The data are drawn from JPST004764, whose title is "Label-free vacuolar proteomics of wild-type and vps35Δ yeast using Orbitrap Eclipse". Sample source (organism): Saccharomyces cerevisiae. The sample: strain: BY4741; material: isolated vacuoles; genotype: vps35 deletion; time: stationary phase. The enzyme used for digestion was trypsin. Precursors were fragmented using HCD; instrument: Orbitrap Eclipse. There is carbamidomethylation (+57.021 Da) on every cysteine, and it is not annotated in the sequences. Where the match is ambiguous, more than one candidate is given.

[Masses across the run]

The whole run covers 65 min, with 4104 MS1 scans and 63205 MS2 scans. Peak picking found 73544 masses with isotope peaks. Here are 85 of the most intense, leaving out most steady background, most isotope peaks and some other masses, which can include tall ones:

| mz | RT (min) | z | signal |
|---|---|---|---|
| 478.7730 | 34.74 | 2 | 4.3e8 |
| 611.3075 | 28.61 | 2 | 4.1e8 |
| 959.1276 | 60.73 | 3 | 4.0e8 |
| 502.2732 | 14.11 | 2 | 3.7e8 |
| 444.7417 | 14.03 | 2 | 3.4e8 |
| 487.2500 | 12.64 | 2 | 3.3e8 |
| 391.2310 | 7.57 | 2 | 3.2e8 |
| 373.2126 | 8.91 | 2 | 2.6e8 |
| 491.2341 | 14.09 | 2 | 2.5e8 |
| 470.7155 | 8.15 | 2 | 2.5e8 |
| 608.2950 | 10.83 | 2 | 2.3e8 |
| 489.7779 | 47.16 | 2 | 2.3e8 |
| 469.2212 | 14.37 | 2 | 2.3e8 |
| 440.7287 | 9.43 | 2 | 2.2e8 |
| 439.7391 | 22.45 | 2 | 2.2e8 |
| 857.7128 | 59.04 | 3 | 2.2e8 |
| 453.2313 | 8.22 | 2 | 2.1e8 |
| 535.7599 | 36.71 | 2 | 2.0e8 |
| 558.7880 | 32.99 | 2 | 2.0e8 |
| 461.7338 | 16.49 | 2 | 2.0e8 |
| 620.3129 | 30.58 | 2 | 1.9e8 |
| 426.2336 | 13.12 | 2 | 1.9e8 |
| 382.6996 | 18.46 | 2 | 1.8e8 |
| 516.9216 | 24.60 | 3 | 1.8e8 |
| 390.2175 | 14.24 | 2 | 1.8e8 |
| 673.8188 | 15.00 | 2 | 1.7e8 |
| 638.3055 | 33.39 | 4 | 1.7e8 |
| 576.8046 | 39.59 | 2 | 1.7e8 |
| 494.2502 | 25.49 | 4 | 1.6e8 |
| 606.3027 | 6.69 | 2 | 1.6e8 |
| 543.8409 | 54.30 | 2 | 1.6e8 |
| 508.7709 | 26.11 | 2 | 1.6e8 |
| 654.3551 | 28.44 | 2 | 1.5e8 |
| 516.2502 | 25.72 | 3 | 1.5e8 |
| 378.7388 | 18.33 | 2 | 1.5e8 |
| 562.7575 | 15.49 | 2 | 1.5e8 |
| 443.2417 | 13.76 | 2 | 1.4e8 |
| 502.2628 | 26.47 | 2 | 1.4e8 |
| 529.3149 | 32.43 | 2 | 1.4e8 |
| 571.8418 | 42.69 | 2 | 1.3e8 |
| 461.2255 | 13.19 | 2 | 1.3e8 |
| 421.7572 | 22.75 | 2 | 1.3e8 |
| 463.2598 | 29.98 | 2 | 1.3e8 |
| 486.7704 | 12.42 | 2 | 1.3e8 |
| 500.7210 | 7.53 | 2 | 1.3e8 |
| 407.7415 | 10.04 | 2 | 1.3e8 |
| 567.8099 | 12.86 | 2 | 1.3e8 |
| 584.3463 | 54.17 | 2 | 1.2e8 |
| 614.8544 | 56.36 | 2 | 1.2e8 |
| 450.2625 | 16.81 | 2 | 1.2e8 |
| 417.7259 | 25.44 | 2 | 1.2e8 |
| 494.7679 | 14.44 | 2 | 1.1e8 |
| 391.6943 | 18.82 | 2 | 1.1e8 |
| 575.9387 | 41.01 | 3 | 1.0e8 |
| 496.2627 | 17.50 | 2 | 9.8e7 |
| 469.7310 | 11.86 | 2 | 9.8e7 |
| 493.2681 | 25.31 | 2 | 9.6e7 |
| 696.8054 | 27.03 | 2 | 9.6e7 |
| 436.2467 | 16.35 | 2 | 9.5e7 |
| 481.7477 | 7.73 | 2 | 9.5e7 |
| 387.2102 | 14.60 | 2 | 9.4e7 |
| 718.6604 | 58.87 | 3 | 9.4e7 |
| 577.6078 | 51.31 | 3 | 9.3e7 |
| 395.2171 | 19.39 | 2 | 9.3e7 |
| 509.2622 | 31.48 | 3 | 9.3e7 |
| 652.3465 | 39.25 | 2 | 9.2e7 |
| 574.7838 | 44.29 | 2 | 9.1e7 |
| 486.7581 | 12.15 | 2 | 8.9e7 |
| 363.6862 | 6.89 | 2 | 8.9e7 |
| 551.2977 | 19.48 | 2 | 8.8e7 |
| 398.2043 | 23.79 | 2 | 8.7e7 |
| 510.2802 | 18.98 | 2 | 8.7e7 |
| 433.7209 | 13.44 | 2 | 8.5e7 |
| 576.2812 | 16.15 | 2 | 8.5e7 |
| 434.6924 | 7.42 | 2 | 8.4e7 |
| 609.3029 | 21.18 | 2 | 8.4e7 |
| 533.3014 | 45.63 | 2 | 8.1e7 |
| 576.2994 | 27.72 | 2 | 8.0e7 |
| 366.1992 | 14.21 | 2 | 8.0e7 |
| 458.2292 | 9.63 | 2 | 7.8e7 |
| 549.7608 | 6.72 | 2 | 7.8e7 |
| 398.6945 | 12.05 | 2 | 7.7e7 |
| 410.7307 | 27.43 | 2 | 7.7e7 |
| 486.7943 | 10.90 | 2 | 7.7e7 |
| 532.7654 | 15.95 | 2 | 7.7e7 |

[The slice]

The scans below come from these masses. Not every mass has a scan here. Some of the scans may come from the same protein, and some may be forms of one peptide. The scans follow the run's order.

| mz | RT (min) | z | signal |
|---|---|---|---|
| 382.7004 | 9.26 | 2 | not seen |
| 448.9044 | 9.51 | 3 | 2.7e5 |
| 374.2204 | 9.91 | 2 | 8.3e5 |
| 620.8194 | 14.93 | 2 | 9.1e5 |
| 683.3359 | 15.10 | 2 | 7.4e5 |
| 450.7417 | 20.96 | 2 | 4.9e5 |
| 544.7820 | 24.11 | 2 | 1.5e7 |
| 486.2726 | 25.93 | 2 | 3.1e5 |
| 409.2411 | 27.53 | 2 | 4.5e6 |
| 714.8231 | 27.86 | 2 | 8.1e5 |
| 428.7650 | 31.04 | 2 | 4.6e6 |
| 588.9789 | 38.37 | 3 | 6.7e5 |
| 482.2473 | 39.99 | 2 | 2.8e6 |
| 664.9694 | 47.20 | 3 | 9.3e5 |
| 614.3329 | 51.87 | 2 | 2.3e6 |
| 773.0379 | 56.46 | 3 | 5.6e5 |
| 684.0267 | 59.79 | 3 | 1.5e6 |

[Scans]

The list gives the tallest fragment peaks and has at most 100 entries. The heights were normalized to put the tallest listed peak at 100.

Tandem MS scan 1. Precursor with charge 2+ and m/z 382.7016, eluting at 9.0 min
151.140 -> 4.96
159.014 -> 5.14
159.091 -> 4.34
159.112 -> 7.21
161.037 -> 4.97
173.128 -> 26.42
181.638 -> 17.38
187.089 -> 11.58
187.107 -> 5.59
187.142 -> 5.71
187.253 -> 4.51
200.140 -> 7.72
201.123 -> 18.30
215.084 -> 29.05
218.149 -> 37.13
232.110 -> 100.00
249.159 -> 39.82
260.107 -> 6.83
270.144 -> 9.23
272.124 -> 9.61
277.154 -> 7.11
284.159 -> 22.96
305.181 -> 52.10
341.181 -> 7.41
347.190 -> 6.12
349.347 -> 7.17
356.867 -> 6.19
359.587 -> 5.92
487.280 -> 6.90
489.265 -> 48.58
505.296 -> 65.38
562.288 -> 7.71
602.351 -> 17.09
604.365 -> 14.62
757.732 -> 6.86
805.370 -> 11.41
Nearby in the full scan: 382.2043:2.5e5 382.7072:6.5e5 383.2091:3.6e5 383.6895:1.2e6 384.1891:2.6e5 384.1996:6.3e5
Interpretation: CVSISAK (highly likely)
Fragment matches:
m/z 232.11: a2
m/z 505.30: y5
m/z 305.18: y3
m/z 218.15: y2
m/z 201.12: y2-NH3
m/z 604.37: y6
m/z 200.14: y2-H2O
m/z 159.11: internal VS-CO
m/z 260.11: b2
m/z 187.11: internal VS

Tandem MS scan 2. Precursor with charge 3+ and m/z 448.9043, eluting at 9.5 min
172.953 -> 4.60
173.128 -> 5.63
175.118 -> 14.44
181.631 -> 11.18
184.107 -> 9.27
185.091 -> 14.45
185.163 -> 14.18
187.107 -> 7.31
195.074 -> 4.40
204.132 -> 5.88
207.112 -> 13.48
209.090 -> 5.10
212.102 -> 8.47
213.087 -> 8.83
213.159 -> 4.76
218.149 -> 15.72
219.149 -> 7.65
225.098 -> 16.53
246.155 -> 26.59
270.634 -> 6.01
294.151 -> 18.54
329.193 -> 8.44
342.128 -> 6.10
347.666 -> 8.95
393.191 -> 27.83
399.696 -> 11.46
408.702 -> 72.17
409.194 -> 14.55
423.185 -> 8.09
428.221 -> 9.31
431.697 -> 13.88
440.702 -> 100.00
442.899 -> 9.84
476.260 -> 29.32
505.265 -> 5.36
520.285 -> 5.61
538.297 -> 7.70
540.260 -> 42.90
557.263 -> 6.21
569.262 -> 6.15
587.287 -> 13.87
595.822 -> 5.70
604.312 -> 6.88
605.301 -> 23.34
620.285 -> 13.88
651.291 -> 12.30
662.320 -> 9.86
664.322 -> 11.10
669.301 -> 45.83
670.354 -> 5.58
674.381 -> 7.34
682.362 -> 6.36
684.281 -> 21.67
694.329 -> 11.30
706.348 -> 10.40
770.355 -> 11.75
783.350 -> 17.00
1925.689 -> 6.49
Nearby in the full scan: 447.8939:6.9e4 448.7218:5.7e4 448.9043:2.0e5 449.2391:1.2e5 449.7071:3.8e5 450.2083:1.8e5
Interpretation: HSISLLHEHSGK (highly likely)
Fragment matches:
m/z 225.10: b2
m/z 694.33: y6
m/z 442.90: precursor-H2O+++
m/z 428.22: y4
m/z 347.67: y6++
m/z 538.30: b5
m/z 187.11: y2-NH3
m/z 557.26: y5
m/z 204.13: y2
m/z 595.82: y11-NH3++
m/z 520.29: b5-H2O

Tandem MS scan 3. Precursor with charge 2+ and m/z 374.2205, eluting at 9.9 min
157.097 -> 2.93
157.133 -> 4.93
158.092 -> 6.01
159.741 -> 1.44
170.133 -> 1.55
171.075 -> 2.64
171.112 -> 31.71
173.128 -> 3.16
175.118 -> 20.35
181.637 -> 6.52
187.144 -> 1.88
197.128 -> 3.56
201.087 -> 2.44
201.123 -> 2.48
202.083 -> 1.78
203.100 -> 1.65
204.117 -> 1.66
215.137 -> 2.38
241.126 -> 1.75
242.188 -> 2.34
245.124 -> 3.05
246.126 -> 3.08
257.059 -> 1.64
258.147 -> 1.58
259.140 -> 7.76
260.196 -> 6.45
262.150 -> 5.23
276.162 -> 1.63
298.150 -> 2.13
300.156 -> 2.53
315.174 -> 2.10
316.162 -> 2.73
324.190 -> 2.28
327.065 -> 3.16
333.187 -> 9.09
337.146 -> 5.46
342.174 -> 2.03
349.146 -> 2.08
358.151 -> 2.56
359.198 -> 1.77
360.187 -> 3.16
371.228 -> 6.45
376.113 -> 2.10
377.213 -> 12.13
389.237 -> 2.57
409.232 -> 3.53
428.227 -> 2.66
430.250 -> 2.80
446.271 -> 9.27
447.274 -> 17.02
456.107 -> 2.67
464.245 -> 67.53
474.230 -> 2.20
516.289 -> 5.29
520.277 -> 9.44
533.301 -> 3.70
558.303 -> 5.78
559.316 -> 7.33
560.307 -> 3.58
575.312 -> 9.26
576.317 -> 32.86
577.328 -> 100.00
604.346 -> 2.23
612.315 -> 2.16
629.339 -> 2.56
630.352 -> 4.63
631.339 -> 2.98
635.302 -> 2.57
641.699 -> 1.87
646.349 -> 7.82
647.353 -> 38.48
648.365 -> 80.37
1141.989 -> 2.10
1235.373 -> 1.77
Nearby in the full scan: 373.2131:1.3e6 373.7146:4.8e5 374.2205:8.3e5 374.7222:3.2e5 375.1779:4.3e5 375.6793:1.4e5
Interpretation: VALSTTR (almost certain)
Fragment matches:
m/z 577.33: y5
m/z 648.37: y6
m/z 464.25: y4
m/z 171.11: b2
m/z 175.12: y1
m/z 377.21: y3
m/z 259.14: y2-NH3
m/z 559.32: y5-H2O
m/z 371.23: b4
m/z 158.09: y1-NH3
m/z 630.35: y6-H2O
m/z 560.31: y5-NH3
m/z 173.13: internal LS-CO
m/z 360.19: y3-NH3
m/z 631.34: y6-NH3
m/z 201.12: internal LS
m/z 359.20: y3-H2O
m/z 203.10: internal TT
m/z 276.16: y2
Likely interfering peptide: VAELASR (2+, m/z 373.21): y2 262.15, b3 300.16, y3 333.19, y4 446.27, y5 575.31, y6 646.35

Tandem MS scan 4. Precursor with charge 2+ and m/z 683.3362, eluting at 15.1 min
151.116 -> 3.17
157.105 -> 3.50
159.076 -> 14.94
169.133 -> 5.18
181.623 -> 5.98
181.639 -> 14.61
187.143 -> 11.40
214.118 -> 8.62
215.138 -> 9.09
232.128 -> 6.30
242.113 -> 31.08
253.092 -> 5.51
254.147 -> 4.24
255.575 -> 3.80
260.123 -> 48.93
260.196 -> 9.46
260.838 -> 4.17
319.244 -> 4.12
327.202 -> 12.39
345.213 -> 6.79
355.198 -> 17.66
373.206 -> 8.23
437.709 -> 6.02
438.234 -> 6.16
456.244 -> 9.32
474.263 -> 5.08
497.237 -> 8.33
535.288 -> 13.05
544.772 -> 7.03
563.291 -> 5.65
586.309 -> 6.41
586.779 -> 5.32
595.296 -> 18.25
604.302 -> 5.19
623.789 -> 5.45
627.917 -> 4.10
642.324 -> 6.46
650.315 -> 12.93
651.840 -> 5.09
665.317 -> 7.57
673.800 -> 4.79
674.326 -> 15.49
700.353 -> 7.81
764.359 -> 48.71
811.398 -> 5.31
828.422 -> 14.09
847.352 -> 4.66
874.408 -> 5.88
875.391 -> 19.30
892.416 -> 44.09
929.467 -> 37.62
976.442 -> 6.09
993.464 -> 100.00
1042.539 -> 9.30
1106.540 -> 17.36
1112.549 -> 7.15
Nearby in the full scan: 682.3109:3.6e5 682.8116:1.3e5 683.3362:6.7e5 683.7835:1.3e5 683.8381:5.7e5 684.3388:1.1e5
Interpretation: TGTLTQNDM[Oxidation]QLK (almost certain)
Fragment matches:
m/z 993.46: y8
m/z 260.12: b3
m/z 764.36: y6
m/z 892.42: y7
m/z 929.47: y8-CH4SO
m/z 242.11: b3-H2O
m/z 875.39: y7-NH3
m/z 595.30: y10-H2O++
m/z 355.20: b4-H2O
m/z 1106.54: y9
m/z 674.33: precursor-H2O++
m/z 159.08: b2
m/z 828.42: y7-CH4SO
m/z 535.29: y4
m/z 650.32: y5
m/z 187.14: internal TL-CO
m/z 260.20: y2
m/z 456.24: b5-H2O
m/z 215.14: internal TL
m/z 497.24: y8++
m/z 373.21: b4
m/z 544.77: y9-H2O++
m/z 345.21: a4
m/z 232.13: a3
m/z 976.44: y8-NH3
m/z 437.71: y7-H2O++
m/z 874.41: y7-H2O
m/z 604.30: y10++

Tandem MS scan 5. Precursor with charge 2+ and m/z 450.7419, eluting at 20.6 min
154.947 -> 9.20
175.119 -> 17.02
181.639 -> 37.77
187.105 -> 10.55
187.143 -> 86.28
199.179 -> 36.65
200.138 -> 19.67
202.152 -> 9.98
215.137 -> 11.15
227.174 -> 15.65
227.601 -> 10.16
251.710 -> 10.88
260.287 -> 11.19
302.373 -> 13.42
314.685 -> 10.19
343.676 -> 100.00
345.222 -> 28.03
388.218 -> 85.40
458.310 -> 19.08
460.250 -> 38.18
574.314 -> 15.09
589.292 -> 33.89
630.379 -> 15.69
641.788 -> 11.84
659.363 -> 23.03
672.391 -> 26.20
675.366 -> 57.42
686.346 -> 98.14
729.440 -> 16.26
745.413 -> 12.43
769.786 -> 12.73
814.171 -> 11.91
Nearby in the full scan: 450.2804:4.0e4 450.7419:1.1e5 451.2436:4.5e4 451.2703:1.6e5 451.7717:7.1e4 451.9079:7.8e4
Interpretation: TIPEDLGR (almost certain)
Fragment matches:
m/z 343.68: y6++
m/z 686.35: y6
m/z 187.14: a2
m/z 460.25: y4
m/z 589.29: y5
m/z 345.22: y3
m/z 175.12: y1
m/z 215.14: b2

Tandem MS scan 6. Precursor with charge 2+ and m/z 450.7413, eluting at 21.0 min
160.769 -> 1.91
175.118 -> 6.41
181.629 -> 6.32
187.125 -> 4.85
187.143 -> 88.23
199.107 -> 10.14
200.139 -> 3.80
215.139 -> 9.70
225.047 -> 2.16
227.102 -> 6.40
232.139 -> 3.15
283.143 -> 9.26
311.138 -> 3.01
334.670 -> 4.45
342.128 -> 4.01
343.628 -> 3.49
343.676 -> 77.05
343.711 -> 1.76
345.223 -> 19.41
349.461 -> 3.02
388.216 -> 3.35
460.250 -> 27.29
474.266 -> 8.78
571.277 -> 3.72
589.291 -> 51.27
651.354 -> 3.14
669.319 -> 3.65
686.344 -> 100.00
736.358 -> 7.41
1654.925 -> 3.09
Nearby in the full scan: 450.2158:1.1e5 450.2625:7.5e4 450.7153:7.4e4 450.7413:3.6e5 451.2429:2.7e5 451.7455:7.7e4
The same precursor as scan 5 and at about the same time. Shared peaks include that scan's b2, y1, y3, y4, y5, y6 and y6++.
Interpretation: TIPEDLGR (almost certain)
Fragment matches:
m/z 686.34: y6
m/z 187.14: a2
m/z 343.68: y6++
m/z 589.29: y5
m/z 460.25: y4
m/z 345.22: y3
m/z 199.11: internal PE-CO
m/z 215.14: b2
m/z 175.12: y1
m/z 227.10: internal PE
m/z 334.67: y6-H2O++
m/z 342.13: internal PED
m/z 571.28: y5-H2O
m/z 669.32: y6-NH3
m/z 232.14: y2

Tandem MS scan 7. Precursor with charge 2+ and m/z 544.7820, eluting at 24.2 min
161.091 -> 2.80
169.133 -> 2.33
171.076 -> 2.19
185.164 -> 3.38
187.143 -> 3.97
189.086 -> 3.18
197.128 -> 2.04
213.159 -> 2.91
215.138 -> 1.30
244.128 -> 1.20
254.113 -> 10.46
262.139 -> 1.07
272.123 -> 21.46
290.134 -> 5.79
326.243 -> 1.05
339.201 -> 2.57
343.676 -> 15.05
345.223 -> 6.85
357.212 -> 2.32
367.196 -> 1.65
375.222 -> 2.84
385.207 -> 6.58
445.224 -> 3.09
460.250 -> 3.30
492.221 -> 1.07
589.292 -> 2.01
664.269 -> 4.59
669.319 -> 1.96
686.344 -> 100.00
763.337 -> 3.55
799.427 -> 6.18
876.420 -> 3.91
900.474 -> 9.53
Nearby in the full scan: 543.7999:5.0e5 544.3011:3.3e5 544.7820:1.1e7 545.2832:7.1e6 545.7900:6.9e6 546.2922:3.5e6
Against scan 5, the neutral mass is about 188.08 Da heavier. The peaks in common include scan 5's y3, y4, y5, y6 and y6++.
Interpretation: TSTIPEDLGR (almost certain)
Fragment matches:
m/z 686.34: y6
m/z 272.12: b3-H2O
m/z 343.68: y6++
m/z 900.47: y8
m/z 345.22: y3
m/z 385.21: b4-H2O
m/z 799.43: y7
m/z 290.13: b3
m/z 187.14: internal TI-CO
m/z 460.25: y4
m/z 189.09: b2
m/z 161.09: a2
m/z 171.08: b2-H2O
m/z 197.13: internal TI-H2O
m/z 589.29: y5
m/z 669.32: y6-NH3
m/z 215.14: internal TI
m/z 262.14: a3

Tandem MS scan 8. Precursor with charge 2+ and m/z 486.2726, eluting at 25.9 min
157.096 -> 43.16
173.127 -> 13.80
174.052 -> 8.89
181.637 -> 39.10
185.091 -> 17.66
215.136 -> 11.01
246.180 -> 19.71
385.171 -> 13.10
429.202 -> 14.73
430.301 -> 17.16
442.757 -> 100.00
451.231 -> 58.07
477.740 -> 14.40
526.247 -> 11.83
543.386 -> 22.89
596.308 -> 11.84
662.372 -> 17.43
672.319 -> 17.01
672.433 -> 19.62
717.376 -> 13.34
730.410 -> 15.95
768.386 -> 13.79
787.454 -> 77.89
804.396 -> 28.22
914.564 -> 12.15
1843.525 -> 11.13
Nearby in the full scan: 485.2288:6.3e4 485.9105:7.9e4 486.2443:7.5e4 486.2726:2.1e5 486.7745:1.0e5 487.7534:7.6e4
Interpretation: SPDEIAIVK (almost certain)
Fragment matches:
m/z 442.76: y8++
m/z 787.45: y7
m/z 157.10: a2
m/z 543.39: y5
m/z 246.18: y2
m/z 672.43: y6
m/z 185.09: b2
m/z 430.30: y4
m/z 526.25: internal PDEIA

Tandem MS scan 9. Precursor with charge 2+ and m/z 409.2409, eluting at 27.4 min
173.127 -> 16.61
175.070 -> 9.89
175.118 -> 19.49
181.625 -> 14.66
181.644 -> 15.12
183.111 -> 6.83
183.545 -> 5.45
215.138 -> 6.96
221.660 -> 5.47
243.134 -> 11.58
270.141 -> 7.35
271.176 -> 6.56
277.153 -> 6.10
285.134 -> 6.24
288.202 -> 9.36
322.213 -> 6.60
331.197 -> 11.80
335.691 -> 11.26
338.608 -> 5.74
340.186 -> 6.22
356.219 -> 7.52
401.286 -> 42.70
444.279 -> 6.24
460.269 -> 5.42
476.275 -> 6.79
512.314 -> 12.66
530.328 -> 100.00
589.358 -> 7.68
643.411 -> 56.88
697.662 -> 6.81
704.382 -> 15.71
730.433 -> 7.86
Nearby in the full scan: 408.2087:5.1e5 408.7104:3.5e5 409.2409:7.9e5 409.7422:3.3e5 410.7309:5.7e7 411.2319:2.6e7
Interpretation: SSIELLR (almost certain)
Fragment matches:
m/z 530.33: y4
m/z 643.41: y5
m/z 401.29: y3
m/z 175.12: y1
m/z 512.31: y4-H2O
m/z 243.13: internal IE
m/z 175.07: b2
m/z 288.20: y2
m/z 730.43: y6
m/z 356.22: internal IEL
m/z 270.14: b3-H2O
m/z 215.14: internal IE-CO
m/z 322.21: y5++
m/z 271.18: y2-NH3

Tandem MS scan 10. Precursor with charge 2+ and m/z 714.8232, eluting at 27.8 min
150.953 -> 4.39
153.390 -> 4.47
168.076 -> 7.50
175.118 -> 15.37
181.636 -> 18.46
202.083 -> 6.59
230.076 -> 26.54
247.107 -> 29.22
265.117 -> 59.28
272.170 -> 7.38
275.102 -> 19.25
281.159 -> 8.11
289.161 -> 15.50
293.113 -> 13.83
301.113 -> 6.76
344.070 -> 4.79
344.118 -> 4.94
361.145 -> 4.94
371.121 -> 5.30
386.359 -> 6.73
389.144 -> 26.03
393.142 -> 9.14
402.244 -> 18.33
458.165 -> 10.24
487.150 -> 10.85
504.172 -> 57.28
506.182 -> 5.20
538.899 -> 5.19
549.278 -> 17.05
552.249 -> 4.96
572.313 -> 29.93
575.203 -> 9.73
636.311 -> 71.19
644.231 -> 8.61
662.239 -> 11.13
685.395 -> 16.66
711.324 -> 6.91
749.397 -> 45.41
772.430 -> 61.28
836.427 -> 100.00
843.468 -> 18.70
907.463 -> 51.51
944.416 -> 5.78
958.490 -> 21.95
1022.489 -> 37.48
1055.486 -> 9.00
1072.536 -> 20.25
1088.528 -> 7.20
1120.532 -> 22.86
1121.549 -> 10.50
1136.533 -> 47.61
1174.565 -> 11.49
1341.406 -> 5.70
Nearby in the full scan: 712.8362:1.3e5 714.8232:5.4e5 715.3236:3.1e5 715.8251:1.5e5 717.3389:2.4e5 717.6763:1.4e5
Interpretation: EYNDASLSM[Oxidation]LNR (almost certain)
Fragment matches:
m/z 836.43: y7
m/z 636.31: y5
m/z 772.43: y7-CH4SO
m/z 265.12: a2
m/z 504.17: b4-H2O
m/z 907.46: y8
m/z 1136.53: y10
m/z 749.40: y6
m/z 1022.49: y9
m/z 572.31: y5-CH4SO
m/z 230.08: internal ND
m/z 389.14: b3-H2O
m/z 958.49: y9-CH4SO
m/z 1072.54: y10-CH4SO
m/z 275.10: b2-H2O
m/z 843.47: y8-CH4SO
m/z 402.24: y3
m/z 549.28: y4
m/z 685.40: y6-CH4SO
m/z 289.16: y2
m/z 175.12: y1
m/z 293.11: b2
m/z 662.24: b6-H2O
m/z 575.20: b5-H2O
m/z 393.14: internal YND
m/z 301.11: internal NDA
m/z 202.08: internal ND-CO

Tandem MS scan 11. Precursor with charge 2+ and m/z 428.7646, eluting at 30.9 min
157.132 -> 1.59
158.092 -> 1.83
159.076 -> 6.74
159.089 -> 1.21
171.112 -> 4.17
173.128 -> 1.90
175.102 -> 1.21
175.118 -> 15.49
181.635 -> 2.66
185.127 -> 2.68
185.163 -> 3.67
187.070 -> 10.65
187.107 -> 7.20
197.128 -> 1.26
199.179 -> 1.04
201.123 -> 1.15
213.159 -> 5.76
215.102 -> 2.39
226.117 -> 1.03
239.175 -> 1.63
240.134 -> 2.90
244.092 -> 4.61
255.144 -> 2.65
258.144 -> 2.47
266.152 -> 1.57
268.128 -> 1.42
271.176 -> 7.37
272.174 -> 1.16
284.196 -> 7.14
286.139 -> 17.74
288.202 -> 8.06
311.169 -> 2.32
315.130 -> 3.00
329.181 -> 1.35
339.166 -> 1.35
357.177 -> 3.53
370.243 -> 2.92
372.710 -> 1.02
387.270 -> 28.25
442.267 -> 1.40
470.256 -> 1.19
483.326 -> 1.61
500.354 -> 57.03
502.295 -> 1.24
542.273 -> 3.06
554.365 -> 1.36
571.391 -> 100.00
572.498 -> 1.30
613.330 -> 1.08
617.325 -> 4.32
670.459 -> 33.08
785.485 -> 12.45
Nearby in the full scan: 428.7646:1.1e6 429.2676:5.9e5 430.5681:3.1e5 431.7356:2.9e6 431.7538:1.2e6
Interpretation: ADVALVIR (almost certain)
Fragment matches:
m/z 571.39: y5
m/z 500.35: y4
m/z 670.46: y6
m/z 387.27: y3
m/z 286.14: b3
m/z 175.12: y1
m/z 785.49: y7
m/z 187.07: b2
m/z 288.20: y2
m/z 271.18: y2-NH3
m/z 187.11: internal DV-CO
m/z 284.20: internal VAL
m/z 159.08: a2
m/z 213.16: internal LV
m/z 171.11: internal VA
m/z 185.16: internal LV-CO
m/z 357.18: b4
m/z 370.24: y3-NH3
m/z 185.13: internal AL
m/z 258.14: a3
m/z 215.10: internal DV
m/z 158.09: y1-NH3
m/z 483.33: y4-NH3
m/z 157.13: internal AL-CO
m/z 268.13: b3-H2O
m/z 442.27: a5
m/z 554.37: y5-NH3
m/z 339.17: b4-H2O
m/z 329.18: a4
m/z 470.26: b5

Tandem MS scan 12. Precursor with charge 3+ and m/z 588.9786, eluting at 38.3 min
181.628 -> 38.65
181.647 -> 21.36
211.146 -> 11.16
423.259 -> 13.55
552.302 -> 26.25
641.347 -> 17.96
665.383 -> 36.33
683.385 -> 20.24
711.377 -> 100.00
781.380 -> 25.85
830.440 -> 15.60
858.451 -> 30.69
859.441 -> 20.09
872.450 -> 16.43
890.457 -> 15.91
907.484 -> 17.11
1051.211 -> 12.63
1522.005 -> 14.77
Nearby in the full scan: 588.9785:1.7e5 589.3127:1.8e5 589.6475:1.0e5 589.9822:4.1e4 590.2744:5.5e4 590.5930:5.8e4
Interpretation: VTRPEGAFNQLEYLK (highly likely)
Fragment matches:
m/z 711.38: b7
m/z 665.38: y5
m/z 858.45: b8
m/z 552.30: y4
m/z 683.39: a7
m/z 907.48: y7
m/z 890.46: y7-NH3
m/z 423.26: y3

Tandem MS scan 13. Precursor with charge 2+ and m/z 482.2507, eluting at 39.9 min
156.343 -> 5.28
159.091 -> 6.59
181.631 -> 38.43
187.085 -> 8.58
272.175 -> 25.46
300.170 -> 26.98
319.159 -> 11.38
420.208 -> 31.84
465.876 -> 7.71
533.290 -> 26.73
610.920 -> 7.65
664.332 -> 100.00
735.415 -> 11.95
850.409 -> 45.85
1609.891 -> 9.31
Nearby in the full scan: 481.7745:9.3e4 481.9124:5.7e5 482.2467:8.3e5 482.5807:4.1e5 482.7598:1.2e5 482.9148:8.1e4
Interpretation: IWMLTGDK (almost certain)
Fragment matches:
m/z 664.33: y6
m/z 850.41: y7
m/z 420.21: y4
m/z 300.17: b2
m/z 533.29: y5
m/z 272.18: a2
m/z 319.16: y3
m/z 159.09: imm(W)

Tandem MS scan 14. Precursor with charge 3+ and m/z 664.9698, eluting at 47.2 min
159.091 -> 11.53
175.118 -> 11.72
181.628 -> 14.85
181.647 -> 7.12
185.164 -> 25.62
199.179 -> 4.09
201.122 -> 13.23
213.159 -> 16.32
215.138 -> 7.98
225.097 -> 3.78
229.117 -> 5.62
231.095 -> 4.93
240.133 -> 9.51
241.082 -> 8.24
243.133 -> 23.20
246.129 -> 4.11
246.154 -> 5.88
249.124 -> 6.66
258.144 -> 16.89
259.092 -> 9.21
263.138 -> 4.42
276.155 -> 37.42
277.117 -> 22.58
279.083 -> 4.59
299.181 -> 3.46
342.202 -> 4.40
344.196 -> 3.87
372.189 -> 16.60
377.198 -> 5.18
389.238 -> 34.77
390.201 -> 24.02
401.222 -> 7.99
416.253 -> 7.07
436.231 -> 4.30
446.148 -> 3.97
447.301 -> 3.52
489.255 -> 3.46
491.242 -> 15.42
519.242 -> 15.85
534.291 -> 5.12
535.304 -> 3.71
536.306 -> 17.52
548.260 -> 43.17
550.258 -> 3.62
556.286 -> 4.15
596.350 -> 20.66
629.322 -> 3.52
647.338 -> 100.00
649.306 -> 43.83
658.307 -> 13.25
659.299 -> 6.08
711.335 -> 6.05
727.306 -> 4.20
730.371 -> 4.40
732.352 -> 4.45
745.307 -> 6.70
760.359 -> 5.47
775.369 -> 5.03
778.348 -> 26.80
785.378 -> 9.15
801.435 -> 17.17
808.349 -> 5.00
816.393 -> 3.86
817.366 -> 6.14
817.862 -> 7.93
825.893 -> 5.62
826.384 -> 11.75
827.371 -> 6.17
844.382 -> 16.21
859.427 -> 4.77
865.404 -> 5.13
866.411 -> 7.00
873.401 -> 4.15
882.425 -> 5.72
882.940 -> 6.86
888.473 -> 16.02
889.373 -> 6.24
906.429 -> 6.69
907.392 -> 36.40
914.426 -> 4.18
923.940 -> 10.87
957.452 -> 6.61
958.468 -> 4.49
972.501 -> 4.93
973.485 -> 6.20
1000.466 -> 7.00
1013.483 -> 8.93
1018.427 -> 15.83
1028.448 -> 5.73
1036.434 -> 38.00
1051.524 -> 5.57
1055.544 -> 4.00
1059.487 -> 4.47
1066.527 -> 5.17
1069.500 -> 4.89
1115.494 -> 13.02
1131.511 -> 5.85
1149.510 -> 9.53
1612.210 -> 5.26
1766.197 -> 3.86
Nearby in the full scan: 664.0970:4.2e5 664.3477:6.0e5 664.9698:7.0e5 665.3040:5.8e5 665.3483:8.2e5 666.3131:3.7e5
Interpretation: IVESNDWLEEETGNMAR (almost certain)
Fragment matches:
m/z 649.31: y6
m/z 548.26: y5
m/z 1036.43: y9
m/z 907.39: y8
m/z 778.35: y7
m/z 185.16: a2
m/z 213.16: b2
m/z 844.38: b7
m/z 1018.43: y9-H2O
m/z 491.24: y4
m/z 658.31: b6
m/z 175.12: y1
m/z 159.09: imm(W)
m/z 1149.51: y10
m/z 957.45: b8
m/z 889.37: y8-H2O
m/z 659.30: precursor-NH3+++
m/z 246.15: y2
m/z 1131.51: y10-H2O
m/z 377.20: y3
m/z 342.20: b3
m/z 446.15: internal ESND

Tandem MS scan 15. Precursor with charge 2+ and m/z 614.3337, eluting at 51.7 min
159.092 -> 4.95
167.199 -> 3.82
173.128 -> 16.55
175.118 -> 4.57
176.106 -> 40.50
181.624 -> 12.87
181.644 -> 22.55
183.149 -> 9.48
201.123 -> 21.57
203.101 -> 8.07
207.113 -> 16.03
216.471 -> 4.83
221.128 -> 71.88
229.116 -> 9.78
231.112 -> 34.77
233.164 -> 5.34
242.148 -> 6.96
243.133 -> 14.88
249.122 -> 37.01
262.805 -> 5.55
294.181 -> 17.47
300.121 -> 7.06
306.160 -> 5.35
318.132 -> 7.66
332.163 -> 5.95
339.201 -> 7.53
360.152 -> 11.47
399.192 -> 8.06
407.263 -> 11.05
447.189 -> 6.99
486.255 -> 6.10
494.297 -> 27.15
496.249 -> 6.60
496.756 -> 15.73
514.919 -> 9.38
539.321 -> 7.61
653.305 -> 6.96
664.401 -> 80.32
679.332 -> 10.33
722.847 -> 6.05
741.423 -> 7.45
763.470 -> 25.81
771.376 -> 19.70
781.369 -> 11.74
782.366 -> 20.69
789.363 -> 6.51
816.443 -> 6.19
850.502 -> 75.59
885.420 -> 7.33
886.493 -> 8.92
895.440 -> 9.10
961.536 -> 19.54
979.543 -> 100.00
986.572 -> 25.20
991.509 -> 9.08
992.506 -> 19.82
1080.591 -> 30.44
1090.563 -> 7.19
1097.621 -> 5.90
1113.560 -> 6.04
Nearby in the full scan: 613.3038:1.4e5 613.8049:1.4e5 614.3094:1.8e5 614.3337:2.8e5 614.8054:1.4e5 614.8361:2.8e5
Interpretation: FTESVGLSLFK (almost certain)
Fragment matches:
m/z 979.54: y9
m/z 664.40: y6
m/z 850.50: y8
m/z 221.13: a2
m/z 249.12: b2
m/z 231.11: b2-H2O
m/z 1080.59: y10
m/z 494.30: y4
m/z 763.47: y7
m/z 201.12: internal LS
m/z 961.54: y9-H2O
m/z 294.18: y2
m/z 173.13: internal LS-CO
m/z 360.15: b3-H2O
m/z 407.26: y3
m/z 447.19: b4-H2O

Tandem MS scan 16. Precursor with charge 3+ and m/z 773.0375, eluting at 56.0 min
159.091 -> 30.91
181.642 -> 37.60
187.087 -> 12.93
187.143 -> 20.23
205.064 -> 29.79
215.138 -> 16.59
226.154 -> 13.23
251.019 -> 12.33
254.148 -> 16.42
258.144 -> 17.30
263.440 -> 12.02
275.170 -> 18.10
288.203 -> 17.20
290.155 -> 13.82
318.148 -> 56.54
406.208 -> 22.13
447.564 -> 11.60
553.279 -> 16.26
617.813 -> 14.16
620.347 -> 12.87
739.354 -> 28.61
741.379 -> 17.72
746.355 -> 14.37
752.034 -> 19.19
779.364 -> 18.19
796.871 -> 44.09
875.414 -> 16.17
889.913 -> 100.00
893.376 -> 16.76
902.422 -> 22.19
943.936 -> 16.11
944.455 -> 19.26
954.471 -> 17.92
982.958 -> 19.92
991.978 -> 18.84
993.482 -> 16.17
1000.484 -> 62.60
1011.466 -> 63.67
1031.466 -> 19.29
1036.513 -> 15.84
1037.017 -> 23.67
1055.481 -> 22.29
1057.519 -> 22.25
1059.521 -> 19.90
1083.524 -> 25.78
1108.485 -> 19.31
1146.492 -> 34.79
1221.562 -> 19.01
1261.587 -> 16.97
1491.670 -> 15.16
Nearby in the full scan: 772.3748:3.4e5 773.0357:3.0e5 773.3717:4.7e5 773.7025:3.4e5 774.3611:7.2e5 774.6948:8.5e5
Interpretation: M[Oxidation]GIIVRDEQLDEYWFMQK (almost certain)
Fragment matches:
m/z 1000.48: y15++
m/z 318.15: b3
m/z 1146.49: y8
m/z 159.09: imm(W)
m/z 205.06: b2
m/z 739.35: y5
m/z 902.42: y6
m/z 406.21: y3
m/z 1031.47: y7
m/z 991.98: y15-NH3++
m/z 275.17: y2
m/z 258.14: y2-NH3
m/z 254.15: b3-CH4SO
m/z 553.28: y4
m/z 943.94: y14++
m/z 290.16: a3

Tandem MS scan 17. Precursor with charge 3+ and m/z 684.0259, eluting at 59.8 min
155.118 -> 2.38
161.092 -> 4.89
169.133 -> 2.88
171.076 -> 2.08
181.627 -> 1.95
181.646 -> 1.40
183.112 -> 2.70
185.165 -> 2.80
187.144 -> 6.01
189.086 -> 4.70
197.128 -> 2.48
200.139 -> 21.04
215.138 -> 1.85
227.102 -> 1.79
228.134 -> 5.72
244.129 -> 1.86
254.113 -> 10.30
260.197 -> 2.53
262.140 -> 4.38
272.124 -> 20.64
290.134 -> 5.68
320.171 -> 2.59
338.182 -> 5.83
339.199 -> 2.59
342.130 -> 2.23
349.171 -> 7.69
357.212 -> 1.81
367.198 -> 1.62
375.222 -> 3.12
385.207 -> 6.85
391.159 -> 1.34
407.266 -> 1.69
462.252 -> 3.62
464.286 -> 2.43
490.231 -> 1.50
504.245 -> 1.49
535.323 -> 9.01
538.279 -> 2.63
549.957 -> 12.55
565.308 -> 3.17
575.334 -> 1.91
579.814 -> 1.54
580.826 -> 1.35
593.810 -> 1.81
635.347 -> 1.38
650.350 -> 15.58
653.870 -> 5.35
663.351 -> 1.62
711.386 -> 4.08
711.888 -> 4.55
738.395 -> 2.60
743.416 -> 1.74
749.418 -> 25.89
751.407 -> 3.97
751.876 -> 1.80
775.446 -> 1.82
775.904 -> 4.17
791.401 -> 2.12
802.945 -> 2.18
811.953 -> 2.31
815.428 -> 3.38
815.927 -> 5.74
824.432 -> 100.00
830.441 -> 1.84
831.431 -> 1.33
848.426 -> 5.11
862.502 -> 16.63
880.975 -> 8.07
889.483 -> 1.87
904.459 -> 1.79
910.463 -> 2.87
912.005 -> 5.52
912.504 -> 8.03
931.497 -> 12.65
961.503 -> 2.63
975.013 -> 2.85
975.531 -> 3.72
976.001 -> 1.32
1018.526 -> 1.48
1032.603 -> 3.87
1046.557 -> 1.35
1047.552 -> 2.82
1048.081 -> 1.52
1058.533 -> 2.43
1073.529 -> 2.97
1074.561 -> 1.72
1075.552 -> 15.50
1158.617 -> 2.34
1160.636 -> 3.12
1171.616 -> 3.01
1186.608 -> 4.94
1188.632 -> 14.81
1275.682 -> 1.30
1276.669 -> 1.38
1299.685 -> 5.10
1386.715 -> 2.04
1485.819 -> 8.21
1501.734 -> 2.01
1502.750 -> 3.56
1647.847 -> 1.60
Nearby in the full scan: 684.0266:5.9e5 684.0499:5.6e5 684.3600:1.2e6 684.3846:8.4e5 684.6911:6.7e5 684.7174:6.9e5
Compared with scan 7, this peptide measures about 961.51 Da heavier. Shared peaks include that scan's b2 and b3. Shifted by that mass, divided by the ion's charge: scan 7's y6 to 1647.85 (y14 here), y6++ to 824.43 (y14++ here).
Interpretation: TSTIPEDLGRIEYLLSDK (almost certain)
Fragment matches:
m/z 824.43: y14++
m/z 272.12: b3-H2O
m/z 931.50: y16++
m/z 880.98: y15++
m/z 349.17: y3
m/z 385.21: b4-H2O
m/z 815.93: y14-H2O++ M+1
m/z 290.13: b3
m/z 653.87: y11++
m/z 161.09: a2
m/z 189.09: b2
m/z 711.89: y12++ M+1
m/z 262.14: y2
m/z 775.90: y13++
m/z 711.39: y12++
m/z 462.25: y4
m/z 815.43: y14-H2O++
m/z 975.01: y17++
m/z 738.40: y6
m/z 342.13: internal PED
m/z 171.08: b2-H2O
m/z 575.33: y5
m/z 244.13: y2-H2O
m/z 1647.85: y14

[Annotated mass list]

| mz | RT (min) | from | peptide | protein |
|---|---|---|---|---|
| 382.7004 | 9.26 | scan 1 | CVSISAK | NEO1 |
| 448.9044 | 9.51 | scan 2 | HSISLLHEHSGK | NEO1 |
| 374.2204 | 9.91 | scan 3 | VALSTTR | NEO1 |
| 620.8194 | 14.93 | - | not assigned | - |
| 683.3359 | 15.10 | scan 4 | TGTLTQNDM[Oxidation]QLK | NEO1 |
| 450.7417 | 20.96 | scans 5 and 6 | TIPEDLGR | NEO1 |
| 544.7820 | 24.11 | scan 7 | TSTIPEDLGR | NEO1 |
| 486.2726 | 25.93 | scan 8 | SPDEIAIVK | NEO1 |
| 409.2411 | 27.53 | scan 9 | SSIELLR | NEO1 |
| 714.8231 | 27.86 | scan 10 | EYNDASLSM[Oxidation]LNR | NEO1 |
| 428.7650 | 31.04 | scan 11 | ADVALVIR | NEO1 |
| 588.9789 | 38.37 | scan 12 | VTRPEGAFNQLEYLK | NEO1 |
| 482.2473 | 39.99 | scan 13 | IWMLTGDK | NEO1 |
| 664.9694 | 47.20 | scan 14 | IVESNDWLEEETGNMAR | NEO1 |
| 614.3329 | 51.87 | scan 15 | FTESVGLSLFK | NEO1 |
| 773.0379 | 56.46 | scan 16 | M[Oxidation]GIIVRDEQLDEYWFMQK | NEO1 |
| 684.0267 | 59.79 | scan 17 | TSTIPEDLGRIEYLLSDK | NEO1 |

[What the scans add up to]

- Scans 1, 2, 3, 4, 5, 6, 7, 8, 9, 10, 11, 12, 13, 14, 15, 16 and 17: 16 peptides of Phospholipid-transporting ATPase NEO1 (NEO1, P40527). These scans cover residues 487-516, 553-559, 594-613, 617-628, 647-664, 673-689, 713-724, 758-764, 770-777, 783-789, 803-817 and 863-870 of its 1151 residues.